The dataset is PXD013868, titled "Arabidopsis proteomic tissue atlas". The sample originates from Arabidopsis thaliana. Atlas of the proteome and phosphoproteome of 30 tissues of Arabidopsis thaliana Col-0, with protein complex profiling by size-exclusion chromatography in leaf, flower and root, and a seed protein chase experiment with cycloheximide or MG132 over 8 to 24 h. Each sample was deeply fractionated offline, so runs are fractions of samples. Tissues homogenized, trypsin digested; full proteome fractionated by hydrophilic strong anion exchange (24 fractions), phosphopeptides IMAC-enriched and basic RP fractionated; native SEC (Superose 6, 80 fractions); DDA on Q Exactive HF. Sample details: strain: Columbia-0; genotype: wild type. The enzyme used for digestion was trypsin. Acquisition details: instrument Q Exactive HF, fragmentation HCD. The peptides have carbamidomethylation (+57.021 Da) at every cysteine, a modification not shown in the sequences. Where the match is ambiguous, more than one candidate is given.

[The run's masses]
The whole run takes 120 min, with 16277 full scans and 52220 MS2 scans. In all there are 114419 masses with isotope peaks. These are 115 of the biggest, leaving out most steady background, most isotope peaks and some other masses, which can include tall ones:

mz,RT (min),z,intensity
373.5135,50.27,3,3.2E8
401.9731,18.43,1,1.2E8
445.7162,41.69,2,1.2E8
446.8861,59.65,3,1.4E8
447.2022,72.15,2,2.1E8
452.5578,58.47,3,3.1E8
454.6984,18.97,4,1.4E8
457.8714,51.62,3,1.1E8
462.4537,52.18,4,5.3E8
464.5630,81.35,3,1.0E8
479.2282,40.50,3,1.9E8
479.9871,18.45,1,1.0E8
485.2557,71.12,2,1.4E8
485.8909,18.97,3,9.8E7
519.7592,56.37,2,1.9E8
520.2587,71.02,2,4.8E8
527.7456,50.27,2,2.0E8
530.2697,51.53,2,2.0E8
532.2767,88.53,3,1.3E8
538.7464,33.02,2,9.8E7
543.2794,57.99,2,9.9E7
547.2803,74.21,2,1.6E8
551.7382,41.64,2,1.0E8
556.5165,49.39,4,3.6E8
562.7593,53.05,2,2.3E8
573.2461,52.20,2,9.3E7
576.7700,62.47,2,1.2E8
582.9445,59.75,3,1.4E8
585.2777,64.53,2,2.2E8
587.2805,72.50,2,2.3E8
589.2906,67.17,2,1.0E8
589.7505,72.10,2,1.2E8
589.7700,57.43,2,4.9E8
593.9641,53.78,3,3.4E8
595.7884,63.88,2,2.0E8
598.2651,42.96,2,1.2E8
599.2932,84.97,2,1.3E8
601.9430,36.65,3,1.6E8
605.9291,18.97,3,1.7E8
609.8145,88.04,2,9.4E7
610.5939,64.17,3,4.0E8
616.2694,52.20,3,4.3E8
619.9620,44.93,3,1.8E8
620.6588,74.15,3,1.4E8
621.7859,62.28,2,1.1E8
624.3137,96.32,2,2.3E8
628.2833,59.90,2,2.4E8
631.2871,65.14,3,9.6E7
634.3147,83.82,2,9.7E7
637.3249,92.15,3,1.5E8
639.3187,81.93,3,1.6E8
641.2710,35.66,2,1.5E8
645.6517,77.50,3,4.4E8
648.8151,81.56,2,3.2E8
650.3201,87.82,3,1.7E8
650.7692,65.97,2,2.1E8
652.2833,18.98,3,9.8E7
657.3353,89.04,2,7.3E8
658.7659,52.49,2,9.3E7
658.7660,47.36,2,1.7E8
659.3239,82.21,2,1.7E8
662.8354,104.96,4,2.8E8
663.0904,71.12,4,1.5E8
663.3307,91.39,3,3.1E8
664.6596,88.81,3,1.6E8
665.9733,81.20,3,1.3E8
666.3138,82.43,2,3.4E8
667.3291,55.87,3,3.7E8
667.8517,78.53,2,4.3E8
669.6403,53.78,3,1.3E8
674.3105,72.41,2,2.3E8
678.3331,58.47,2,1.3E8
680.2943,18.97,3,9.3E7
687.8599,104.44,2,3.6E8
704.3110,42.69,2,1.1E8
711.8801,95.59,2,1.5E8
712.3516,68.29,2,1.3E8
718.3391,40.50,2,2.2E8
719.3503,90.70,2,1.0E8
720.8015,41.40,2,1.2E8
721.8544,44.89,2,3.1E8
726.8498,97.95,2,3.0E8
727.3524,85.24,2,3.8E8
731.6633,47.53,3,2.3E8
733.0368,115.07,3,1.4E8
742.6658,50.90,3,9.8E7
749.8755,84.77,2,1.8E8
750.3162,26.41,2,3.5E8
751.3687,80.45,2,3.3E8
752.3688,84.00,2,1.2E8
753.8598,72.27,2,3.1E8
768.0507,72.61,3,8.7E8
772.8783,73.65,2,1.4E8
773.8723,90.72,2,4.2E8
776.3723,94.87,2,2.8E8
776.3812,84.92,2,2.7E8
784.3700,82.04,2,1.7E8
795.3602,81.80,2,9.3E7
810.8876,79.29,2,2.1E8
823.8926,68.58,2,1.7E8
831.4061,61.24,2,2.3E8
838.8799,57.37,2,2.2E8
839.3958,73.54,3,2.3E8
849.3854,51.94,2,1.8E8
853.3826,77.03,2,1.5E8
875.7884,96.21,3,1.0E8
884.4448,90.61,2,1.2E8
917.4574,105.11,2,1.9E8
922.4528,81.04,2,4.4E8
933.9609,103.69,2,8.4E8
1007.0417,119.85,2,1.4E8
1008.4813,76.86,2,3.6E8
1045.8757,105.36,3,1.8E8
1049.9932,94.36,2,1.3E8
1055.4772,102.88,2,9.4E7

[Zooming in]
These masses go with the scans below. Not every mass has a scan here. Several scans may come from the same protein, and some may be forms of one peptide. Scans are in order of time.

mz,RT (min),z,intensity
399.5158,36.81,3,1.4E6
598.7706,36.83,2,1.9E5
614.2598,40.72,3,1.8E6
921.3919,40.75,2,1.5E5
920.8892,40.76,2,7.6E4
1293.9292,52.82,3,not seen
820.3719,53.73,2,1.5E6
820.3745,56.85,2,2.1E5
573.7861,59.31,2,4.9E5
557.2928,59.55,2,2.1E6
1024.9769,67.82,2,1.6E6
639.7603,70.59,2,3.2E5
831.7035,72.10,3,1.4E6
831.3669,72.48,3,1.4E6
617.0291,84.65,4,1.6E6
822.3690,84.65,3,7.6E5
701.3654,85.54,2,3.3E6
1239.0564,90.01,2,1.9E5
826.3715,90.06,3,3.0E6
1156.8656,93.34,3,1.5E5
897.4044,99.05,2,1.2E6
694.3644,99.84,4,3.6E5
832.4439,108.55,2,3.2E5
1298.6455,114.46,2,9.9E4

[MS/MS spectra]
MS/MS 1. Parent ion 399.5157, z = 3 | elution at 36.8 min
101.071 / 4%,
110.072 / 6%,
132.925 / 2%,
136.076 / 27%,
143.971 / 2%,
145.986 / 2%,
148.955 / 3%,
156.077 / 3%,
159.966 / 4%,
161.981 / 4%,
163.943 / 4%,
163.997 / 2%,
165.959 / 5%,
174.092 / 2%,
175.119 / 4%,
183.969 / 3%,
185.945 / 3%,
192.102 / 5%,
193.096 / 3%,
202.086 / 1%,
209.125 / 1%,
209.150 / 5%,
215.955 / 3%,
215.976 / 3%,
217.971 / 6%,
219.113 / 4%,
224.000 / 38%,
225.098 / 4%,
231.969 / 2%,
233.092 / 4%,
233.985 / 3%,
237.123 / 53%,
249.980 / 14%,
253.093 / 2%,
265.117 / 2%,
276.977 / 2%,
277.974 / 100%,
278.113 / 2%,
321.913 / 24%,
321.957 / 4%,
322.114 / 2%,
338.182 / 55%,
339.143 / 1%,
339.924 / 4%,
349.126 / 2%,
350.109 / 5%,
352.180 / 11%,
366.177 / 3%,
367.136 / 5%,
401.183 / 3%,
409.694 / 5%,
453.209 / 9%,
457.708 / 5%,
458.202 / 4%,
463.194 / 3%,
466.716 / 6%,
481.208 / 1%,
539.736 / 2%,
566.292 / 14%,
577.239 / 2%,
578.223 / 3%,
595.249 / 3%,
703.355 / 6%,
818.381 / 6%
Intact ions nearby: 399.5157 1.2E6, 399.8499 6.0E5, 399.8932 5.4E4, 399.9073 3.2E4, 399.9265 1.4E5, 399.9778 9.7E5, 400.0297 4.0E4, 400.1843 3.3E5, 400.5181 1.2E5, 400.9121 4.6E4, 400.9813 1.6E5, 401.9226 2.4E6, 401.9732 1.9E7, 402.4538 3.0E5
Identified fragments:
175.12: y1 +R
338.18: y2 +Y
453.21: y3 +D
566.29: y4 +L
703.36: y5 +H
352.18: y5++
818.38: y6 +N[Deamidated]
409.69: y6++
466.72: y7++ +N
265.12: b2 +TY
401.18: y6-NH3++
457.71: y7-H2O++
458.20: y7-NH3++
539.74: y8-NH3++
237.12: a2
225.10: int. N[Deamidated]H-CO
253.09: int. N[Deamidated]H
278.11: int. YN
366.18: int. N[Deamidated]HL
367.14: int. NN[Deamidated]H
481.21: int. N[Deamidated]HLD
110.07: Imm-H
136.08: Imm-Y
Proposed peptides:
1. TYNN[Deamidated]HLDYR | very high, 99%

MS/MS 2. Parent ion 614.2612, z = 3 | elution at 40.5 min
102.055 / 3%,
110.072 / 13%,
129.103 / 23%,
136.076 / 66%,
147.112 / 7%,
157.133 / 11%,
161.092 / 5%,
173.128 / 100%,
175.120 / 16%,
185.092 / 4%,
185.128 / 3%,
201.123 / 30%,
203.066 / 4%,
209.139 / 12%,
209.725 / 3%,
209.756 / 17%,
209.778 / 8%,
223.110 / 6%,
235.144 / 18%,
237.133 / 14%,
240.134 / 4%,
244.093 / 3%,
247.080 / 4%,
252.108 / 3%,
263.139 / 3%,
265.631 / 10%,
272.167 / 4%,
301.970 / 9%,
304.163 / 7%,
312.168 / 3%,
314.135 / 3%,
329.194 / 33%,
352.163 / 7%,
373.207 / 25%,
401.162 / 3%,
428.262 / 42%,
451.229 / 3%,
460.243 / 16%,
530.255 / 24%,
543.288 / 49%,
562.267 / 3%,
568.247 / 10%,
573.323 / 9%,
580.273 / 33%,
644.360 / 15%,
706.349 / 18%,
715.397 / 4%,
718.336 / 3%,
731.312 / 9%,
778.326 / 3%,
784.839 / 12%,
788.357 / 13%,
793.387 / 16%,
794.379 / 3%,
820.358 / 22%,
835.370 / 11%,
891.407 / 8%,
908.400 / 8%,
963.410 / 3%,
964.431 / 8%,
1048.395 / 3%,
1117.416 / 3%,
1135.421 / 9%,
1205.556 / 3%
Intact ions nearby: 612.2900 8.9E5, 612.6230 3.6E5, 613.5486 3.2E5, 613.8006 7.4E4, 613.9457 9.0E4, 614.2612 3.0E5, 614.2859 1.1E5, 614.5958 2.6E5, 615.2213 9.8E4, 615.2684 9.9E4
Identified fragments:
175.12: y1 +R
272.17: y2 +P
329.19: y3 +G
428.26: y4 +V
543.29: y5 +D
706.35: y6 +Y
793.39: y7 +S
908.40: y8 +D
568.25: b5
731.31: b6 +Y
1048.40: b9 +SDD
1135.42: b10 +S
312.17: y3-NH3
263.14: y5-H2O++
401.16: b7-NH3++
1117.42: b10-H2O
161.09: a2
110.07: Imm-H
136.08: Imm-Y
Proposed peptides:
1. TSNHQYSDDSYDVGPR | very high, 99%
Further peaks fit a co-eluting peptide: HVVDEPANEEKPSESSAALSPEK [z=4] - y1 147.11, b2 237.13, y3 373.21, b4 451.23, y4 460.24, y5 573.32, b5 580.27, y6 644.36, y7 715.40

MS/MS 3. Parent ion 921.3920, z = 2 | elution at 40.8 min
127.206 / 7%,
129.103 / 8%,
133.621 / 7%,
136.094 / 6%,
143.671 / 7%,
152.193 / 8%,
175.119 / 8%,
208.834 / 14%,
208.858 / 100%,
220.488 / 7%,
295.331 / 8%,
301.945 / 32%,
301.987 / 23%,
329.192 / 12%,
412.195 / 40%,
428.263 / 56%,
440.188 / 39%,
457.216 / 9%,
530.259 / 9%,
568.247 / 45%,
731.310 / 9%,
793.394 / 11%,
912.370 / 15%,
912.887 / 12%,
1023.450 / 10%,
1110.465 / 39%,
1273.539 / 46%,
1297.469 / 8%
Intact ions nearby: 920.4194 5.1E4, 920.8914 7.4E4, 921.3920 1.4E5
Identified fragments:
175.12: y1 +R
329.19: y3 +GP
428.26: y4 +V
793.39: y7 +SYD
1023.45: y9 +DD
1110.47: y10 +S
1273.54: y11 +Y
440.19: b4
568.25: b5 +Q
731.31: b6 +Y
412.20: a4
912.37: precursor-NH3++
Proposed peptides:
1. TSNHQYSDDSYDVGPR via the M+1 peak | very high, 99%

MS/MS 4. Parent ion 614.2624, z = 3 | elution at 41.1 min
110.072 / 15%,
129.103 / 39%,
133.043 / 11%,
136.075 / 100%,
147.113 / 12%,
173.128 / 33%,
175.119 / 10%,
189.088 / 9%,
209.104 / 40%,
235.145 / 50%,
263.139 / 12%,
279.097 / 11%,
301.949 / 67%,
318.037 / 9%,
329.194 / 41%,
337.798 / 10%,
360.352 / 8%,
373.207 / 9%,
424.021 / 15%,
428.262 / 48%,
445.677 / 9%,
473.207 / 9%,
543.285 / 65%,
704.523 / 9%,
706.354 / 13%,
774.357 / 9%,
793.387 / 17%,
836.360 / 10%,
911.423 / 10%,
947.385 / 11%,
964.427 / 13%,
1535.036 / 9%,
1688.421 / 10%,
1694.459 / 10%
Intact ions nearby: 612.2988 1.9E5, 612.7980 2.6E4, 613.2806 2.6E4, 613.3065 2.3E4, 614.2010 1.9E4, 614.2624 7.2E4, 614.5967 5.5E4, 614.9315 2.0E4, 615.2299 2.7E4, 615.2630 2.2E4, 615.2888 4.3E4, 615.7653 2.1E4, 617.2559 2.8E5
The same precursor as scan 2. Shared peaks include scan 2's y1, y3, y4, y5, y6 and y7.
Identified fragments:
175.12: y1 +R
329.19: y3 +GP
428.26: y4 +V
543.29: y5 +D
706.35: y6 +Y
793.39: y7 +S
189.09: b2 +TS
279.10: int. YD
110.07: Imm-H
136.08: Imm-Y
Proposed peptides:
1. TSNHQYSDDSYDVGPR | high, 90%

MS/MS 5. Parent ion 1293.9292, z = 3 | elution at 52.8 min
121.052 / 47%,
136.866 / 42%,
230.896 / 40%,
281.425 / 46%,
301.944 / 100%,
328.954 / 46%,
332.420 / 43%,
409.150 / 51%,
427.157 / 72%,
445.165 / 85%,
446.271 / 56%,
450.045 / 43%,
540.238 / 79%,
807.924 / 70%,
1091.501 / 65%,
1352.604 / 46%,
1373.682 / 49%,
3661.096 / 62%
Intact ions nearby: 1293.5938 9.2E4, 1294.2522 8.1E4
Identified fragments:
446.27: y4
807.92: y14++
1352.60: y24++
445.17: b4
427.16: b4-H2O
540.24: b5-H2O
Proposed peptides:
1. ENNSISESEALENGENSQESDEKDKGQQQQVLASR via the M+2 peak | low, 60%
2. something unlisted | low, 40%

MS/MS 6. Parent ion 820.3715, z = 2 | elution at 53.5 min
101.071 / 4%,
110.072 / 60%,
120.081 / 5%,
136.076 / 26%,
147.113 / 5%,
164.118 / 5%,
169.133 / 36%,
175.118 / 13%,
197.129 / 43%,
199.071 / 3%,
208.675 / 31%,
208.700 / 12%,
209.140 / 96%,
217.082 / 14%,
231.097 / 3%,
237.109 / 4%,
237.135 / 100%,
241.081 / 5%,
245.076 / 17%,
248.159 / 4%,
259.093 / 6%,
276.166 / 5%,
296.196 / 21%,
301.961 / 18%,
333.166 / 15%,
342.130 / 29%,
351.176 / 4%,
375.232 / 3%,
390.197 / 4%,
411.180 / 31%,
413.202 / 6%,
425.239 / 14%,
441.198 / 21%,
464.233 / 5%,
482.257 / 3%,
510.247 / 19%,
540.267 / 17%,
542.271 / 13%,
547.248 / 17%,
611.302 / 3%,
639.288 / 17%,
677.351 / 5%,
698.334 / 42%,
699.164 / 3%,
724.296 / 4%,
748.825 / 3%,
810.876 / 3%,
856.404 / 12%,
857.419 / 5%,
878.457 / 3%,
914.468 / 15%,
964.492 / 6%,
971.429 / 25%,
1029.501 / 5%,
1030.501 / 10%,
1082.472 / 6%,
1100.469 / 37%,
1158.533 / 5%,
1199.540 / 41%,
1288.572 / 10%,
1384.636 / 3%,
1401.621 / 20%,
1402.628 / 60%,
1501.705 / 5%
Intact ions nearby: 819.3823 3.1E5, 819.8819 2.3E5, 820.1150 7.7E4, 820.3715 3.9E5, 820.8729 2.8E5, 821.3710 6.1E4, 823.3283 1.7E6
Identified fragments:
147.11: y1 +K
248.16: y2 +T
464.23: y4 +SE
611.30: y5 +F
856.40: y8 +GST
971.43: y9 +N[Deamidated]
1100.47: y10 +E
1199.54: y11 +V
698.33: y13++ +PV
245.08: b2 +DE
342.13: b3 +P
441.20: b4 +V
540.27: b5 +V
217.08: a2
413.20: a4
296.20: int. PVV
425.24: int. EPVV
120.08: Imm-F
Proposed peptides:
1. DEPVVEN[Deamidated]GSTFSETK | very high, 99%

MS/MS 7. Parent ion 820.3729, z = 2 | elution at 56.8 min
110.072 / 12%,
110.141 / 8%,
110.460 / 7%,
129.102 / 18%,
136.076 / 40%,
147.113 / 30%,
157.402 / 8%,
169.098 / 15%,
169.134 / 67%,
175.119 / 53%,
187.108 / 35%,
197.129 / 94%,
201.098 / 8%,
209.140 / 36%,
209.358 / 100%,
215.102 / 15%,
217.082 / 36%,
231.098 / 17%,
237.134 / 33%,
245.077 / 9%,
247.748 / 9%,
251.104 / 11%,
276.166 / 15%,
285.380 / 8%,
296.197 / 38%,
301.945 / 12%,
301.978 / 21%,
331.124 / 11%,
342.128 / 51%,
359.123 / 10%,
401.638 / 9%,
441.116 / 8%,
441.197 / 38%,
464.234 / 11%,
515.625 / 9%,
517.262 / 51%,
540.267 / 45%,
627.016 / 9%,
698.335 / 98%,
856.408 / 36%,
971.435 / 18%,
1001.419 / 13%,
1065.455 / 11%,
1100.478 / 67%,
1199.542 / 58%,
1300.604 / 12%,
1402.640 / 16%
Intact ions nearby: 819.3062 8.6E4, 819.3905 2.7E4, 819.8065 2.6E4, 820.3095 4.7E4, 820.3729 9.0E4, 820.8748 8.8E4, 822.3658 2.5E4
The same precursor as scan 6, but 3 min later. Recurring here: scan 6's b5, y1, y4, y8, y9, y10, y11 and y13++.
Identified fragments:
147.11: y1 +K
464.23: y4 +SET
856.41: y8
971.44: y9 +N[Deamidated]
1100.48: y10 +E
1199.54: y11 +V
698.34: y13++ +PV
245.08: b2 +DE
342.13: b3 +P
441.20: b4 +V
540.27: b5 +V
129.10: y1-H2O
217.08: a2
296.20: int. PVV
Proposed peptides:
1. DEPVVEN[Deamidated]GSTFSETK | very high, 99%

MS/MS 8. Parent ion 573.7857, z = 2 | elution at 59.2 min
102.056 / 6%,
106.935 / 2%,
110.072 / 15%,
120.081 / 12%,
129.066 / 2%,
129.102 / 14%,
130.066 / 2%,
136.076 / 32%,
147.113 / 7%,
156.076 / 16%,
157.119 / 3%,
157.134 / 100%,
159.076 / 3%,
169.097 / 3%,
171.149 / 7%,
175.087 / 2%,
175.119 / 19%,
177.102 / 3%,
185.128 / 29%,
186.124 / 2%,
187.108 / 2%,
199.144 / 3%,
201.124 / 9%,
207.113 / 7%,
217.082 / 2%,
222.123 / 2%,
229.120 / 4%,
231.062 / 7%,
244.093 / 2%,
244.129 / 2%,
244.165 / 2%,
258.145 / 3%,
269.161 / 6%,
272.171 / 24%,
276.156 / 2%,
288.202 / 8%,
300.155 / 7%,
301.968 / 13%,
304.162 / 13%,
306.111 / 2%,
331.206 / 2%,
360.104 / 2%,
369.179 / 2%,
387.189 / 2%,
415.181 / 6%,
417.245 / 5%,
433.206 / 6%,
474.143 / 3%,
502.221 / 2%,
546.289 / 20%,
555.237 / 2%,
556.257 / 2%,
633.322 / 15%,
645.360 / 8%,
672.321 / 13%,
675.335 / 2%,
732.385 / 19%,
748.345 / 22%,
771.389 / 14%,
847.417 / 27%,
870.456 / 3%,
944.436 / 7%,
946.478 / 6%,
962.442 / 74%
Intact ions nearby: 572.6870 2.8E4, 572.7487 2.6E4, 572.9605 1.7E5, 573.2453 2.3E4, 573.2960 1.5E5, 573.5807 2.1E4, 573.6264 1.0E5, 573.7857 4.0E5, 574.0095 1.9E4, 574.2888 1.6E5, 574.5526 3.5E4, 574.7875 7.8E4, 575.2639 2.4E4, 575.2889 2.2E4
Identified fragments:
175.12: y1 +R
304.16: y2 +E
433.21: y3 +E
546.29: y4 +L
645.36: y5 +V
732.39: y6 +S
847.42: y7 +D
962.44: y8 +D
185.13: b2 +AI
300.16: b3 +D
415.18: b4 +D
944.44: y8-H2O
157.13: a2
387.19: a4
169.10: int. SV-H2O
187.11: int. SV
201.12: int. ID-CO
229.12: int. ID
231.06: int. DD
102.06: Imm-E
Proposed peptides:
1. AIDDSVLEER | very high, 99%

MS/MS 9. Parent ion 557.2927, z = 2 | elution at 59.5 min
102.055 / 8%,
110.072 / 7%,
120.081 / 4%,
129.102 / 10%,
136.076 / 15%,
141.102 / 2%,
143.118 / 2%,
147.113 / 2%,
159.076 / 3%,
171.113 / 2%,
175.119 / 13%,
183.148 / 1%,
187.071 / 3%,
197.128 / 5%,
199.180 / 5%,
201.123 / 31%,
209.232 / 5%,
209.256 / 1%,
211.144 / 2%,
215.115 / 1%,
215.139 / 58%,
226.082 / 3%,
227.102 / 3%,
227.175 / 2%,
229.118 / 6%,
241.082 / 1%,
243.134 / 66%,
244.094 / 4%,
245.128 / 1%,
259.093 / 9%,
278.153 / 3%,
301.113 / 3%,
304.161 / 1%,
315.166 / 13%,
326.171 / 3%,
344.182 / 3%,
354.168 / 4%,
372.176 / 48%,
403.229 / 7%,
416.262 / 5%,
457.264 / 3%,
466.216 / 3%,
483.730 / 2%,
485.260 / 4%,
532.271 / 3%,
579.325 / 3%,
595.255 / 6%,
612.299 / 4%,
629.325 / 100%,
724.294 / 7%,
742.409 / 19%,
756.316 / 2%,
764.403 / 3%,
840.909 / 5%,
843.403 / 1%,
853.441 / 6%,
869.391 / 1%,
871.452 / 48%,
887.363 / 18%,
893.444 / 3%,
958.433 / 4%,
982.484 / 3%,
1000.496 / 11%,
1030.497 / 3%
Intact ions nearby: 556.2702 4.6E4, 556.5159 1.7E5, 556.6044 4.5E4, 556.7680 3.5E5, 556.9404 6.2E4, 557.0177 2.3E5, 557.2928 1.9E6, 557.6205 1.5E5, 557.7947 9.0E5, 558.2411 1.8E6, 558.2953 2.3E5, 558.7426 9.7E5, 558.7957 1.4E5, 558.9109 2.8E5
Identified fragments:
175.12: y1 +R
304.16: y2 +E
403.23: y3 +V
532.27: y4 +E
629.33: y5 +P
315.17: y5++
742.41: y6 +L
871.45: y7 +E
1000.50: y8 +E
243.13: b2 +LE
372.18: b3 +E
485.26: b4 +L
612.30: y5-NH3
853.44: y7-H2O
982.48: y8-H2O
354.17: b3-H2O
215.14: a2
344.18: a3
457.26: a4
183.15: int. LP-CO
201.12: int. EV-CO
211.14: int. LP
227.10: int. PE
229.12: int. EV
241.08: int. EE-H2O
259.09: int. EE
326.17: int. PEV
102.06: Imm-E
Proposed peptides:
1. LEELPEVER | very high, 99%
Further peaks fit a co-eluting peptide: IGENEPSEHSIHENAYGLAR [z=4] - b2 171.11, y4 416.26, y5 579.33, y7 764.40, y8 893.44

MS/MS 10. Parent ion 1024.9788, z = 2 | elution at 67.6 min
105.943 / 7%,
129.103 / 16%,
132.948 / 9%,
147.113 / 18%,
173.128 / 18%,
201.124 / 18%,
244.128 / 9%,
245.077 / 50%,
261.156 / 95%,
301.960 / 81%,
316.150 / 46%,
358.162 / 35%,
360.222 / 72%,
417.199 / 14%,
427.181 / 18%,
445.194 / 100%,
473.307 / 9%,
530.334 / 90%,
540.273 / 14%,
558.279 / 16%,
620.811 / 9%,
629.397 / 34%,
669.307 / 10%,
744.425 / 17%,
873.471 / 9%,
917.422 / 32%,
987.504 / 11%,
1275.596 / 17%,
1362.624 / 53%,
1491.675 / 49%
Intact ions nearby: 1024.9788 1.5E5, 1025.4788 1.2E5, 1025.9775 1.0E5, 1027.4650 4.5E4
Identified fragments:
147.11: y1 +K
261.16: y2 +N
360.22: y3 +V
473.31: y4 +L
530.33: y5 +G
629.40: y6 +V
744.43: y7 +D
873.47: y8 +E
987.50: y9 +N
1275.60: y11 +CQ
1362.62: y12 +S
1491.68: y13 +E
201.12: b2 +SL
316.15: b3 +D
445.19: b4 +E
558.28: b5 +I
129.10: y1-H2O
244.13: y2-NH3
427.18: b4-H2O
540.27: b5-H2O
669.31: b6-H2O
173.13: a2
417.20: a4
245.08: int. DE
358.16: int. LDE
Proposed peptides:
1. SLDEIESCQNEDVGLVNK | very high, 99%

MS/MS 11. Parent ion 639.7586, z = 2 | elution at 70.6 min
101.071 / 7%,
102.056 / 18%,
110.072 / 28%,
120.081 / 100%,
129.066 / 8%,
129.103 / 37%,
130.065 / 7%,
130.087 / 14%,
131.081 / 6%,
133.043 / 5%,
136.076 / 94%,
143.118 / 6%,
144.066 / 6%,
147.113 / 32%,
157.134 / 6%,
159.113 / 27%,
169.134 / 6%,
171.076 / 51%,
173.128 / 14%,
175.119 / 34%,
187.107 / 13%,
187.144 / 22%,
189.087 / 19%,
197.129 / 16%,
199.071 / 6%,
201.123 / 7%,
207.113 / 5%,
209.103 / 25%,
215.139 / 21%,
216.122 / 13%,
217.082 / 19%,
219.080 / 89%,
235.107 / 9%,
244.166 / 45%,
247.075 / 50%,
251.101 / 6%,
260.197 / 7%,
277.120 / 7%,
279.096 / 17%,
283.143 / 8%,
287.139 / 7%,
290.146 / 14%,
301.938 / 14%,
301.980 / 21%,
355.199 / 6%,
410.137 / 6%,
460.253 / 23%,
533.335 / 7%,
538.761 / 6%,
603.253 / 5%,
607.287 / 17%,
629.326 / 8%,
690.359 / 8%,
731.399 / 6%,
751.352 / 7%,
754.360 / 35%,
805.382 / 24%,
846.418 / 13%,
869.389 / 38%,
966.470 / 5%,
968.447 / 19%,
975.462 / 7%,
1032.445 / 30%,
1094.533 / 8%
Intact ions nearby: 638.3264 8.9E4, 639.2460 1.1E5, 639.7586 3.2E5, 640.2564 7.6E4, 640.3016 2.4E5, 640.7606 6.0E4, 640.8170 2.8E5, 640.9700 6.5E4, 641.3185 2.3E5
Identified fragments:
175.12: y1 +R
290.15: y2 +D
460.25: y4 +AV
607.29: y5 +M[Oxidation]
754.36: y6 +F
869.39: y7 +D
1032.45: y8 +Y
247.08: b2 +DM
410.14: b3 +Y
690.36: y6-CH4SO
805.38: y7-CH4SO
968.45: y8-CH4SO
219.08: a2
251.10: int. YD-CO
279.10: int. YD
120.08: Imm-F
136.08: Imm-Y
Proposed peptides:
1. DMYDFM[Oxidation]AVDR | very high, 99%

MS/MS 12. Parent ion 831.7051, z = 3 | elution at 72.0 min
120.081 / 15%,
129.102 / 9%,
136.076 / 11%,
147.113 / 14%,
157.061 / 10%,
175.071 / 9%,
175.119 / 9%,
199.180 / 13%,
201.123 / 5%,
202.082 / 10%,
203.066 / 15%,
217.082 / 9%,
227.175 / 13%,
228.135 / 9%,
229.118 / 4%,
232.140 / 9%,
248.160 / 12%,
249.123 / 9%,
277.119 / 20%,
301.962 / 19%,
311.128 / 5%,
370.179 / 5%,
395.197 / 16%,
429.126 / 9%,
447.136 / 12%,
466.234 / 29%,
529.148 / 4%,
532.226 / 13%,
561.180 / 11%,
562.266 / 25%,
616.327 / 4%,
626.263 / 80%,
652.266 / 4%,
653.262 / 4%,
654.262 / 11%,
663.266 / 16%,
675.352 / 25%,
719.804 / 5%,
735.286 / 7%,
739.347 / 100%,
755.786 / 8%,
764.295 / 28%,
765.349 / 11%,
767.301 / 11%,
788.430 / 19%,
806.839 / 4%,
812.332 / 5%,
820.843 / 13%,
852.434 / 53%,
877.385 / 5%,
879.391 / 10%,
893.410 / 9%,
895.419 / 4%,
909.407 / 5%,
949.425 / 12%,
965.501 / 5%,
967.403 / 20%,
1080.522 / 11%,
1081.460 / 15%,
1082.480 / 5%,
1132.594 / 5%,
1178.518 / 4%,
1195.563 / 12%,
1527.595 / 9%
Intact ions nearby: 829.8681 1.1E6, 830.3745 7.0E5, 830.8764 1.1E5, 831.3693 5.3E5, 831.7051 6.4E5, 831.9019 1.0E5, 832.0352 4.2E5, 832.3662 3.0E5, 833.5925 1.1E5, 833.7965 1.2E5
Identified fragments:
147.11: y1 +K
248.16: y2 +T
395.20: y3 +M[Oxidation]
466.23: y4 +A
626.26: y5 +C
739.35: y6 +L
370.18: y6++
852.43: y7 +L
965.50: y8 +L
1080.52: y9 +D
1195.56: y10 +D
203.07: b2 +SD
653.26: b6
767.30: b7 +N
967.40: b9 +SI
1081.46: b10 +N
1527.60: b14
764.30: b14++
820.84: b15++ +L
877.39: b16++ +L
129.10: y1-H2O
562.27: y5-CH4SO
675.35: y6-CH4SO
788.43: y7-CH4SO
532.23: b10-H2O++
755.79: b14-NH3++
812.33: b15-NH3++
175.07: a2
199.18: int. LL-CO
201.12: int. SI
202.08: int. NS
217.08: int. TD
227.18: int. LL
228.14: int. IN
229.12: int. DL
447.14: int. SEDD
652.27: int. PTDHNS
654.26: b6 iso1
Proposed peptides:
1. SDPTDHNSINSEDDLLLCAM[Oxidation]TK via the M+1 peak | very high, 99%

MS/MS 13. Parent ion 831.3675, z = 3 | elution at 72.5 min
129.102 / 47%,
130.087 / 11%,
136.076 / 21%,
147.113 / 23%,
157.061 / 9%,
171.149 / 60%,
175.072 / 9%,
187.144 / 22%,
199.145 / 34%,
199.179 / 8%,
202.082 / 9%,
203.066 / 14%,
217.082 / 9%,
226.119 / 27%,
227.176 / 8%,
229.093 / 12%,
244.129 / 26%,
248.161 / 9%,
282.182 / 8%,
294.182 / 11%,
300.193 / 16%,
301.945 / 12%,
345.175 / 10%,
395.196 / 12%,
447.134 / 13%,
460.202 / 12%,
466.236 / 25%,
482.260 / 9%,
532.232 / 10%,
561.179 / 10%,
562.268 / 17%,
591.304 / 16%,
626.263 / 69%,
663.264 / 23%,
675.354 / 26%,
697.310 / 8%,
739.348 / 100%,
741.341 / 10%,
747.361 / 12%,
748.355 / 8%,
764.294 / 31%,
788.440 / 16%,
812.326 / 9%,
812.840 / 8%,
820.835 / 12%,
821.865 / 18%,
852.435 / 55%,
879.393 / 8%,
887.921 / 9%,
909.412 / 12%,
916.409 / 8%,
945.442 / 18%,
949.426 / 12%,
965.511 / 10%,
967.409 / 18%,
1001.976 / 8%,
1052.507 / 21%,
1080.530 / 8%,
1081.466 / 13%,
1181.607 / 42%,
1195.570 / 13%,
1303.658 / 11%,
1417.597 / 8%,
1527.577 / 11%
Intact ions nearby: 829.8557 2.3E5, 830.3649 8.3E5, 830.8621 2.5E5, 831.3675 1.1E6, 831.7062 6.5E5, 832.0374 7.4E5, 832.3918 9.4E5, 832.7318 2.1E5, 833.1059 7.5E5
Identified fragments:
147.11: y1 +K
248.16: y2 +T
395.20: y3 +M[Oxidation]
466.24: y4 +A
626.26: y5 +C
739.35: y6 +L
852.44: y7 +L
965.51: y8 +L
1080.53: y9 +D
1195.57: y10 +D
203.07: b2 +SD
967.41: b9
1081.47: b10 +N
1527.58: b14
764.29: b14++
820.84: b15++ +L
129.10: y1-H2O
130.09: y1-NH3
562.27: y5-CH4SO
812.33: b15-NH3++
175.07: a2
447.13: int. SEDD
Proposed peptides:
1. SDPTDHNSINSEDDLLLCAM[Oxidation]TK | very high, 99%

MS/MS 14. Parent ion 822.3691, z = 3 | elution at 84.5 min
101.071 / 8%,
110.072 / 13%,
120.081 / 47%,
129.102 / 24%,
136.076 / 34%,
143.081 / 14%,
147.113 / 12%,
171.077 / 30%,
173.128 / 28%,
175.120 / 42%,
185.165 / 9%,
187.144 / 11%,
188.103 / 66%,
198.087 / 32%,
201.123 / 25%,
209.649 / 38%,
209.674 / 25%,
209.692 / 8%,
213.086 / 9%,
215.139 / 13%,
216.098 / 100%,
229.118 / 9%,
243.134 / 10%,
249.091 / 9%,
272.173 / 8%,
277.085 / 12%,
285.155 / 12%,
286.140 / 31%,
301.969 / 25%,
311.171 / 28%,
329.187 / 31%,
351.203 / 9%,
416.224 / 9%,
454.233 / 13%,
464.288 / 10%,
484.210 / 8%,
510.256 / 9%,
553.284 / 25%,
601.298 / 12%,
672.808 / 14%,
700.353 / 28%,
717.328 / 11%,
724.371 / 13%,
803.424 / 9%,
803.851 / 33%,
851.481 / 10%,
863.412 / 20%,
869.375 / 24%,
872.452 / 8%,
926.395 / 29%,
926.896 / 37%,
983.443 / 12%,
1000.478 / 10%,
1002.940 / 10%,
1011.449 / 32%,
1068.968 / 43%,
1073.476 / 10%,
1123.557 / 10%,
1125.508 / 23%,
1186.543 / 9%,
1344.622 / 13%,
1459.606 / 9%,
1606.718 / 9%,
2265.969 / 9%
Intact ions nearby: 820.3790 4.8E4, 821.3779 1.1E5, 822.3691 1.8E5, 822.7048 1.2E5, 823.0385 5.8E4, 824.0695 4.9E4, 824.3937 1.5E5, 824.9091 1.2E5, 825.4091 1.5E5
Identified fragments:
175.12: y1 +R
272.17: y2 +P
416.22: y4 +SG
553.28: y5 +H
700.35: y6 +F
863.41: y7 +Y
1000.48: y8 +H
1186.54: y10 +DA
1344.62: y12 +GT
672.81: y12++
1606.72: y14 +FD
803.85: y14++
869.38: y15++ +M
926.40: y16++ +N
1011.45: y18++ +GL
1125.51: y20++ +LD
216.10: b2 +NT
329.19: b3 +L
1068.97: b19++
983.44: y8-NH3
1002.94: y18-NH3++
198.09: b2-H2O
311.17: b3-H2O
484.21: b5-NH3
188.10: a2
187.14: int. TL-CO
201.12: int. LD-CO
215.14: int. TL
229.12: int. LD
285.16: int. GLN
286.14: int. LDG
110.07: Imm-H
120.08: Imm-F
136.08: Imm-Y
926.90: y16++ iso1
Proposed peptides:
1. NTLDGLNMFDGTDAHYFHSGPR | very high, 99%

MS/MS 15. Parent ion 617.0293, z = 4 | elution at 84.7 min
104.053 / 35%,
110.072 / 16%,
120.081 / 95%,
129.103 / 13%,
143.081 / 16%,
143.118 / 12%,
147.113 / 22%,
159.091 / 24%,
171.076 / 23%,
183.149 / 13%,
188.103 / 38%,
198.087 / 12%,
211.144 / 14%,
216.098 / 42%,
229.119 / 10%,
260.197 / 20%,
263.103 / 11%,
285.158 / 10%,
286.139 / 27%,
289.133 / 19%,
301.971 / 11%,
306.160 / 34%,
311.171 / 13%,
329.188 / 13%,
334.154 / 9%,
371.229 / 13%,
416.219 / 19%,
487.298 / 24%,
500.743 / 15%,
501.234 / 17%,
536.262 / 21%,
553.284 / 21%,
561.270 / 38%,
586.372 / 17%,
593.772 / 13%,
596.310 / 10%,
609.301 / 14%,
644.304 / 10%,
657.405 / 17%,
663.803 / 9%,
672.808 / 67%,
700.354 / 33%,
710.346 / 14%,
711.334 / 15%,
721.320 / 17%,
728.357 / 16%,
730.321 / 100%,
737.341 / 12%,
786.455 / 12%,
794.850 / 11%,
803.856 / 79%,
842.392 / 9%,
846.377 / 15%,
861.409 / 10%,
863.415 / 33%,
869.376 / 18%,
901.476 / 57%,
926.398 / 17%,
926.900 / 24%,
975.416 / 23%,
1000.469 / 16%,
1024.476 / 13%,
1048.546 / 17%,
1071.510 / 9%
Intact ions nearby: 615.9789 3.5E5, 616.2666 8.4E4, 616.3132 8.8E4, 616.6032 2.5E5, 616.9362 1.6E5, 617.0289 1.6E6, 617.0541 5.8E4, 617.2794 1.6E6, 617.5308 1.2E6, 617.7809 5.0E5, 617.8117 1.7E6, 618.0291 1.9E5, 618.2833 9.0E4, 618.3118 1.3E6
Same neutral mass as scan 14, at another charge and at about the same time. Shared peaks include that scan's y5, y6, y7, y8, y12++, y14++, y15++ and y16++.
Identified fragments:
553.28: y5
700.35: y6 +F
863.42: y7 +Y
1000.47: y8 +H
500.74: y8++
1071.51: y9 +A
536.26: y9++
593.77: y10++ +D
644.30: y11++ +T
672.81: y12++ +G
730.32: y13++ +D
803.86: y14++ +F
869.38: y15++ +M
926.40: y16++ +N
216.10: b2 +NT
501.23: b5 +LDG
728.36: b7 +LN
663.80: y12-H2O++
721.32: y13-H2O++
794.85: y14-H2O++
198.09: b2-H2O
311.17: b3-H2O
596.31: b6-H2O
710.35: b7-H2O
711.33: b7-NH3
188.10: a2
229.12: int. LD
263.10: int. FD
285.16: int. GLN
286.14: int. LDG
104.05: Imm-M
110.07: Imm-H
120.08: Imm-F
926.90: y16++ iso1
Proposed peptides:
1. NTLDGLNMFDGTDAHYFHSGPR | very high, 99%
Further peaks fit a co-eluting peptide: WFDEAVAAGLR [z=2] - b2 334.15, y5 487.30, y7 657.41, y9 901.48, y10 1048.55

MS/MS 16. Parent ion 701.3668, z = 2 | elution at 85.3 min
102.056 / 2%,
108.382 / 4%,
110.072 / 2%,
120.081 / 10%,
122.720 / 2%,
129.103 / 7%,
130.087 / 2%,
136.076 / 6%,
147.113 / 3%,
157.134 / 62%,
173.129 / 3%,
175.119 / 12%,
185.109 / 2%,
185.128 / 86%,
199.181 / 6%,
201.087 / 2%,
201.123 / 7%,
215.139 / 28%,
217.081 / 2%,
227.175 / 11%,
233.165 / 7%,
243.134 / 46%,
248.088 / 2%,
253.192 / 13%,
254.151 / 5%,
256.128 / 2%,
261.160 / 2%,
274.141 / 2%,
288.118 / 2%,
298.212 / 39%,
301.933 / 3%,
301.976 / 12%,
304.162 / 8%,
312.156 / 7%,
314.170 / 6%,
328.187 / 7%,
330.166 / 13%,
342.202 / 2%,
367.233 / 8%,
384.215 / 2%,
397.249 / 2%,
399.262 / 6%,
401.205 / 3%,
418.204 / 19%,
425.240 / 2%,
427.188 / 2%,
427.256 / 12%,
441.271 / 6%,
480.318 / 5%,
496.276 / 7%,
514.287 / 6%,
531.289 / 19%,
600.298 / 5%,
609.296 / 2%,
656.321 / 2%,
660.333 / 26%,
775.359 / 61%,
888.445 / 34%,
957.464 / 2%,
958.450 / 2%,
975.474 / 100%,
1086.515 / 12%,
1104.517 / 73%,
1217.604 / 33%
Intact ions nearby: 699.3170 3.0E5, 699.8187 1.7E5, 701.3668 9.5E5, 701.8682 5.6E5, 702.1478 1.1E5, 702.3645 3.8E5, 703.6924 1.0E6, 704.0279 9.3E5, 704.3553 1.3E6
Identified fragments:
175.12: y1 +R
304.16: y2 +E
418.20: y3 +N
531.29: y4 +L
660.33: y5 +E
775.36: y6 +D
888.45: y7 +L
975.47: y8 +S
1104.52: y9 +E
1217.60: y10 +L
185.13: b2 +AL
298.21: b3 +L
427.26: b4 +E
514.29: b5 +S
957.46: y8-H2O
958.45: y8-NH3
1086.52: y9-H2O
600.30: y10-H2O++
496.28: b5-H2O
157.13: a2
399.26: a4
173.13: int. SL-CO
199.18: int. LL-CO
201.12: int. SL
215.14: int. LE-CO
217.08: int. ES
227.18: int. LL
243.13: int. LE
312.16: int. LES-H2O
330.17: int. LES
102.06: Imm-E
Proposed peptides:
1. ALLESLDELNER | very high, 99%

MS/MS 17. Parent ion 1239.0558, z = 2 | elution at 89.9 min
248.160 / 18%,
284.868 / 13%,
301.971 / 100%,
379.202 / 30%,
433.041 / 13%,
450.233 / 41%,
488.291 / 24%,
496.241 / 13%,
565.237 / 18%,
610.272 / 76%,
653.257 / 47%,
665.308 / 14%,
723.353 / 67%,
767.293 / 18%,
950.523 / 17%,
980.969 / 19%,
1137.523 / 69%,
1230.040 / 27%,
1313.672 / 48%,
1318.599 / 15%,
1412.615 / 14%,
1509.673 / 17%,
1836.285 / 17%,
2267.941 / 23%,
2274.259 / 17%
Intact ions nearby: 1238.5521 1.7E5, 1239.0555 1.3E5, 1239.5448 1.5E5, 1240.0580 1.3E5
Identified fragments:
248.16: y2 +TK
379.20: y3 +M
450.23: y4 +A
610.27: y5 +C
723.35: y6 +L
1509.67: y13
980.97: y17++
1137.52: y20++ +PTD
653.26: b6
767.29: b7 +N
1230.04: precursor-NH3++
565.24: int. PTDHN
Proposed peptides:
1. SDPTDHNSINSEDDLLLCAMTK via the M+1 peak | high, 90%

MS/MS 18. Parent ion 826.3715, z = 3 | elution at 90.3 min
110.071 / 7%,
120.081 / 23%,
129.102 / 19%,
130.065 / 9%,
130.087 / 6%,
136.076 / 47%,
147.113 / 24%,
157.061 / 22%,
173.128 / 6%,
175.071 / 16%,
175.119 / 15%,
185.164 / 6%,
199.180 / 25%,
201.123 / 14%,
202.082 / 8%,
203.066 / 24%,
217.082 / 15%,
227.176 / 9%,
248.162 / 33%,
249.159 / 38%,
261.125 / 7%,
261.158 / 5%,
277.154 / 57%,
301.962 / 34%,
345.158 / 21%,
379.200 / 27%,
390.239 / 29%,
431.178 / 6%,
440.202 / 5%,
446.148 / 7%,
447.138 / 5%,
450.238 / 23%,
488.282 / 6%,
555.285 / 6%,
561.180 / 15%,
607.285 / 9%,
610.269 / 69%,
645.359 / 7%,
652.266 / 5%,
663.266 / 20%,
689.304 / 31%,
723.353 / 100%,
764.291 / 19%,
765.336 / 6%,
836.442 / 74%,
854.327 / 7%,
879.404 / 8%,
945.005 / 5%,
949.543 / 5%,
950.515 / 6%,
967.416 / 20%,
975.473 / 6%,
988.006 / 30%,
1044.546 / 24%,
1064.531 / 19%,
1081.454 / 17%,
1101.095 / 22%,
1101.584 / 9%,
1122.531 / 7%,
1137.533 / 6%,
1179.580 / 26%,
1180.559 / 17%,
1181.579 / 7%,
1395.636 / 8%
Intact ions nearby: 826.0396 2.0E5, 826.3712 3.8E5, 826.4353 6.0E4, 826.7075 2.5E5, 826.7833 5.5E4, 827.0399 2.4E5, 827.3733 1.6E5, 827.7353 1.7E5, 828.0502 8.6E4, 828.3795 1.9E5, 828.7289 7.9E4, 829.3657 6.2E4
Identified fragments:
147.11: y1 +K
248.16: y2 +T
379.20: y3 +M
450.24: y4 +A
610.27: y5 +C
723.35: y6 +L
836.44: y7 +L
1064.53: y9 +DL
1179.58: y10 +D
1395.64: y12 +SE
1137.53: y20++
203.07: b2 +SD
854.33: b8
967.42: b9 +I
1081.45: b10 +N
764.29: b14++
129.10: y1-H2O
130.09: y1-NH3
175.07: a2
173.13: int. SI-CO
199.18: int. LL-CO
201.12: int. SI
202.08: int. NS
217.08: int. TD
227.18: int. LL
345.16: int. LCA
447.14: int. SEDD
652.27: int. PTDHNS
110.07: Imm-H
Proposed peptides:
1. SDPTDHNSINSEDDLLLCAMTK via the M+1 peak | very high, 99%

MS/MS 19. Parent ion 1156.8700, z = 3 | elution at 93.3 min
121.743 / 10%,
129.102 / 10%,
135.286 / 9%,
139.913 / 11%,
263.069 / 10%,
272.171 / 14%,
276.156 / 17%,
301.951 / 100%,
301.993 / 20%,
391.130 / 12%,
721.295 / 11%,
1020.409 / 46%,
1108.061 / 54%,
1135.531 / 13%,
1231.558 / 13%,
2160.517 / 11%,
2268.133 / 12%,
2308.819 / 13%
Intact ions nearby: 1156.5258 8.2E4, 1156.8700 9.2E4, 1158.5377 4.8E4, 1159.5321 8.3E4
Identified fragments:
276.16: y2 +EK
721.30: y7
1020.41: y10 +PSD
263.07: b2 +M[Oxidation]D
391.13: b3 +Q
129.10: y1-H2O
Proposed peptides:
1. M[Oxidation]DQVQDFSHLGNIFSNPPYLKPSDTGGDDEK via the M+1 peak | low, 55%
2. something unlisted | low, 45%

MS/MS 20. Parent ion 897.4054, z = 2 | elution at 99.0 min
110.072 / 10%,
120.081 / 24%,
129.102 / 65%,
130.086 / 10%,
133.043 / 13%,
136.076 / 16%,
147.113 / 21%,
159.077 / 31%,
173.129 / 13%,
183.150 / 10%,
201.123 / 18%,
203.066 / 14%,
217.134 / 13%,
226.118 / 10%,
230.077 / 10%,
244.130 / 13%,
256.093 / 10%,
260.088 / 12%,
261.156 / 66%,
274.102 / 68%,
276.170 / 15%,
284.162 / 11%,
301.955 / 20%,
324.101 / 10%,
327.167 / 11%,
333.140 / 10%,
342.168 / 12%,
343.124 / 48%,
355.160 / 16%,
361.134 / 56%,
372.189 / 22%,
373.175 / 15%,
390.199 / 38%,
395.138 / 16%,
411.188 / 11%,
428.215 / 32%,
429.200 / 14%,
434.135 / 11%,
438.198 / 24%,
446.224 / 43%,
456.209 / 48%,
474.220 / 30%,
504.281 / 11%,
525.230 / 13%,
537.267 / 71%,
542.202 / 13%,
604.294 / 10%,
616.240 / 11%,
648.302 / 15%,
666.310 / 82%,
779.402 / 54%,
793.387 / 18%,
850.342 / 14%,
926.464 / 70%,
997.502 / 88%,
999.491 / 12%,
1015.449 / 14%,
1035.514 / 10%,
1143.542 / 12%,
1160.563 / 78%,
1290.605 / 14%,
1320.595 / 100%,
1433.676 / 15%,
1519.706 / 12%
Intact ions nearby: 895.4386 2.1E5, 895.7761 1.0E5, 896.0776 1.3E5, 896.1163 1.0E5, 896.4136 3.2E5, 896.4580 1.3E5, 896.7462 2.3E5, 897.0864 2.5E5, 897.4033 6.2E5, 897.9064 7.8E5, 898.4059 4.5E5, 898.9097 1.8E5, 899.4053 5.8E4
Identified fragments:
147.11: y1 +K
261.16: y2 +N
390.20: y3 +E
537.27: y4 +F
666.31: y5 +E
926.46: y7 +FI
997.50: y8 +A
1160.56: y9 +Y
1320.60: y10 +C
1433.68: y11 +L
159.08: b2 +TG
274.10: b3 +D
361.13: b4 +S
474.22: b5 +L
129.10: y1-H2O
130.09: y1-NH3
244.13: y2-NH3
372.19: y3-H2O
373.18: y3-NH3
648.30: y5-H2O
1143.54: y9-NH3
256.09: b3-H2O
343.12: b4-H2O
456.21: b5-H2O
616.24: b6-H2O
850.34: b8-H2O
333.14: a4
446.22: a5
173.13: int. SL-CO
201.12: int. SL
203.07: int. DS
260.09: int. GDS
324.10: int. CY
395.14: int. CYA
120.08: Imm-F
133.04: Imm-C(cam)
136.08: Imm-Y
Proposed peptides:
1. TGDSLCYAFIEFENK | very high, 99%

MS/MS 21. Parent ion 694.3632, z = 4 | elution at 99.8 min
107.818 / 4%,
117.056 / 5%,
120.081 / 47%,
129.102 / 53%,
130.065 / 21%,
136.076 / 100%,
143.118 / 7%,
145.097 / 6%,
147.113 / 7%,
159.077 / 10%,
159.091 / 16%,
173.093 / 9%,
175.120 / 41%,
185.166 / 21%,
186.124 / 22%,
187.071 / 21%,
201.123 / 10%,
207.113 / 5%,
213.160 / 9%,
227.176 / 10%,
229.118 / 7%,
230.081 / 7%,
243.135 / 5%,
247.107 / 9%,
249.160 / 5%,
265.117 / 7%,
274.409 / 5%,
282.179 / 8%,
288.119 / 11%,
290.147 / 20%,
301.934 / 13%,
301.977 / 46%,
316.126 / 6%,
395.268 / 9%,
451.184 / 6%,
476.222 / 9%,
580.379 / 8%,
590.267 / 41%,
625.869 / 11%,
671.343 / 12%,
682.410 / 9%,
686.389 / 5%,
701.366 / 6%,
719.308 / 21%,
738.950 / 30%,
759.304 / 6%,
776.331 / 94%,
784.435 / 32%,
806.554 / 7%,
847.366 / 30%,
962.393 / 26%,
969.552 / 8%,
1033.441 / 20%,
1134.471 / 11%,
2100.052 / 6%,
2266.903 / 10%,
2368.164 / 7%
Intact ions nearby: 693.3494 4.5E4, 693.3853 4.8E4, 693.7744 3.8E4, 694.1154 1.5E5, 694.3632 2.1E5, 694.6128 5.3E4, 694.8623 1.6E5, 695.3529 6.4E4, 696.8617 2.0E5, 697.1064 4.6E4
Identified fragments:
175.12: y1 +R
290.15: y2 +D
476.22: y3 +W
590.27: y4 +N
719.31: y5 +E
776.33: y6 +G
847.37: y7 +A
962.39: y8 +D
1033.44: y9 +A
1134.47: y10 +T
186.12: b2 +GK
671.34: b6
784.44: b7 +I
969.55: b9 +GK
625.87: b12++ +PAI
682.41: b13++ +L
738.95: b14++ +L
759.30: y6-NH3
145.10: int. TA-CO
159.08: int. EG-CO
173.09: int. TA
187.07: int. EG
227.18: int. II
247.11: int. YT-H2O
265.12: int. YT
282.18: int. PAI
288.12: int. TAD
395.27: int. PAIL
451.18: int. YTAD
136.08: Imm-Y
159.09: Imm-W
Proposed peptides:
1. GKEGWIIGKPAILLYTADAGENWDR via the M+1 peak | very high, 99%

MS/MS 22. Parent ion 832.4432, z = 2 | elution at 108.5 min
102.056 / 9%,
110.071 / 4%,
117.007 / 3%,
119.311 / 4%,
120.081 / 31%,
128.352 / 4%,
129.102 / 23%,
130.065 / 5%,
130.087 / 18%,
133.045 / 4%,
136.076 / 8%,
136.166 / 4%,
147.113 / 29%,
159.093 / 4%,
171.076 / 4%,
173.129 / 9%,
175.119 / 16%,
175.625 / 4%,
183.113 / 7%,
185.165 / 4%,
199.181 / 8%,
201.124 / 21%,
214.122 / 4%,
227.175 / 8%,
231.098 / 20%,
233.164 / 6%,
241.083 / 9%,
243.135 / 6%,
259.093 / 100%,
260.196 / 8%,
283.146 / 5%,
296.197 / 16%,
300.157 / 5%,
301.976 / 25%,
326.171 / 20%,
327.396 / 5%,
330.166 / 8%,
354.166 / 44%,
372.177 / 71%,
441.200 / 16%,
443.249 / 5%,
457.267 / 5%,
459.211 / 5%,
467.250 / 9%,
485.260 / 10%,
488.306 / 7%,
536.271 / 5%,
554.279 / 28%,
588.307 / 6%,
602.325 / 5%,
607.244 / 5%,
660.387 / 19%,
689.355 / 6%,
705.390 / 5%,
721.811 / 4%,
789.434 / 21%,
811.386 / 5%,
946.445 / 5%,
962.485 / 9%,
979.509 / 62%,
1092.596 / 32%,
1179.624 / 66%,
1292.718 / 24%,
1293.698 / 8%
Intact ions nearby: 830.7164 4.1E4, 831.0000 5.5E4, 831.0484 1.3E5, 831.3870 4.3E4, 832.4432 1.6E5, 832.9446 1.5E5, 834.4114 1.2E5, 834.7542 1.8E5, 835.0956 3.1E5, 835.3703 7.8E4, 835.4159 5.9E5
Identified fragments:
147.11: y1 +K
260.20: y2 +I
488.31: y4 +DI
660.39: y6 +TA
789.43: y7 +E
979.51: y8 +W[Trp->Kynurenin]
1092.60: y9 +I
1179.62: y10 +S
1292.72: y11 +L
259.09: b2 +EE
372.18: b3 +I
485.26: b4 +L
129.10: y1-H2O
130.09: y1-NH3
962.49: y8-NH3
241.08: b2-H2O
354.17: b3-H2O
467.25: b4-H2O
554.28: b5-H2O
102.06: a1
231.10: a2
457.27: a4
173.13: int. LS-CO
183.11: int. LS-H2O
199.18: int. IL-CO
201.12: int. LS
227.18: int. IL
243.14: int. EI
300.16: int. ADI
443.25: int. EILS
159.09: Imm-W
Proposed peptides:
1. EEILSIW[Trp->Kynurenin]ETADIIK | high, 90%

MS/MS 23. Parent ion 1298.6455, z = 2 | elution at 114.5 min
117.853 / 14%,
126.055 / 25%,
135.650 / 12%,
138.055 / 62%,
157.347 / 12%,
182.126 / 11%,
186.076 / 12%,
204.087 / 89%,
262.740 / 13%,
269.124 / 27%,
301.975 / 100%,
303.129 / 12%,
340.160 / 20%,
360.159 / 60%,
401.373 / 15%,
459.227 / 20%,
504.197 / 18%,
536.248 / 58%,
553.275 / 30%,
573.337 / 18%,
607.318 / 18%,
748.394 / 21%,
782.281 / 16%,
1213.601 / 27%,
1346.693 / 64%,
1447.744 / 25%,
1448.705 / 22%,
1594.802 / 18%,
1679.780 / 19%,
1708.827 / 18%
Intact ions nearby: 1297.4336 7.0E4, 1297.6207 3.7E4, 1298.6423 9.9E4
Identified fragments:
573.34: y6
1447.74: y14
1594.80: y15 +F
360.16: b3 +DMI
459.23: b4 +V
Proposed peptides:
1. DMIVVGESGLFTPDDIAYVQAAGVK via the M+1 peak | high, 90%

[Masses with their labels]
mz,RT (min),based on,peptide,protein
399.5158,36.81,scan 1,TYNN[Deamidated]HLDYR,SBE2.2
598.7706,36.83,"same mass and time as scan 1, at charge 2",TYNN[Deamidated]HLDYR,SBE2.2
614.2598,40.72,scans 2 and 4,TSNHQYSDDSYDVGPR,KIN4C
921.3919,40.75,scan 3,TSNHQYSDDSYDVGPR via the M+1 peak,KIN4C
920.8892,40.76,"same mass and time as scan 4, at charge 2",TSNHQYSDDSYDVGPR,KIN4C
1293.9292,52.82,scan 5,ENNSISESEALENGENSQESDEKDKGQQQQVLASR via the M+2 peak (uncertain),"KIN4C, if the peptide is right"
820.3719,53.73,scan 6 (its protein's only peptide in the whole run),DEPVVEN[Deamidated]GSTFSETK,ACBP4 (rests on one peptide)
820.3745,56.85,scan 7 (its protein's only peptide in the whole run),DEPVVEN[Deamidated]GSTFSETK,ACBP4 (rests on one peptide)
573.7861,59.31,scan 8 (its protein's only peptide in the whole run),AIDDSVLEER,ADK2 (rests on one peptide)
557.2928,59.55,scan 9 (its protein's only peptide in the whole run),LEELPEVER,MTPC3 (rests on one peptide)
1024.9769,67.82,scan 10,SLDEIESCQNEDVGLVNK,KIN4C
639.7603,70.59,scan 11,DMYDFM[Oxidation]AVDR,SBE2.2 (or a close relative)
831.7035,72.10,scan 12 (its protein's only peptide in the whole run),SDPTDHNSINSEDDLLLCAM[Oxidation]TK via the M+1 peak,TMS (rests on one peptide)
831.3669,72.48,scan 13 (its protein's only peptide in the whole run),SDPTDHNSINSEDDLLLCAM[Oxidation]TK,TMS (rests on one peptide)
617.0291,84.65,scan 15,NTLDGLNMFDGTDAHYFHSGPR,SBE2.2
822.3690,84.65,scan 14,NTLDGLNMFDGTDAHYFHSGPR,SBE2.2
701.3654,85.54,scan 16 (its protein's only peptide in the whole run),ALLESLDELNER,KIN14B (rests on one peptide)
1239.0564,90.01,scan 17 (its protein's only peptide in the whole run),SDPTDHNSINSEDDLLLCAMTK via the M+1 peak,TMS (rests on one peptide)
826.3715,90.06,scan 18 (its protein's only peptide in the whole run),SDPTDHNSINSEDDLLLCAMTK via the M+1 peak,TMS (rests on one peptide)
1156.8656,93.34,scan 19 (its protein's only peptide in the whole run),M[Oxidation]DQVQDFSHLGNIFSNPPYLKPSDTGGDDEK via the M+1 peak (uncertain),"TMS, if the peptide is right (rests on one peptide)"
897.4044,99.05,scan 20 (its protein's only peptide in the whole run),TGDSLCYAFIEFENK,CYP59 (rests on one peptide)
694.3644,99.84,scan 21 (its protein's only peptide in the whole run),GKEGWIIGKPAILLYTADAGENWDR via the M+1 peak,HCF136 (rests on one peptide)
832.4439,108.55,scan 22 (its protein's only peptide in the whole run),EEILSIW[Trp->Kynurenin]ETADIIK,At1g66430 (rests on one peptide)
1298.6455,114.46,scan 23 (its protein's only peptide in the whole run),DMIVVGESGLFTPDDIAYVQAAGVK via the M+1 peak,IGPS (rests on one peptide)

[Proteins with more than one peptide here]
- Scans 1, 11, 14 and 15: 3 peptides of 1,4-alpha-glucan-branching enzyme 2-2, chloroplastic/amyloplastic (SBE2.2, Q9LZS3). These scans cover residues 134-142, 389-410 and 591-600 of its 805 residues. 1 of the peptides could also come from a close relative.
- Scans 2, 3, 4 and 10: 2 peptides of Kinesin-like protein KIN-4C (KIN4C, F4K0J3). These scans cover residues 459-476 and 497-512 of its 1300 residues. Scan 5 may belong here too.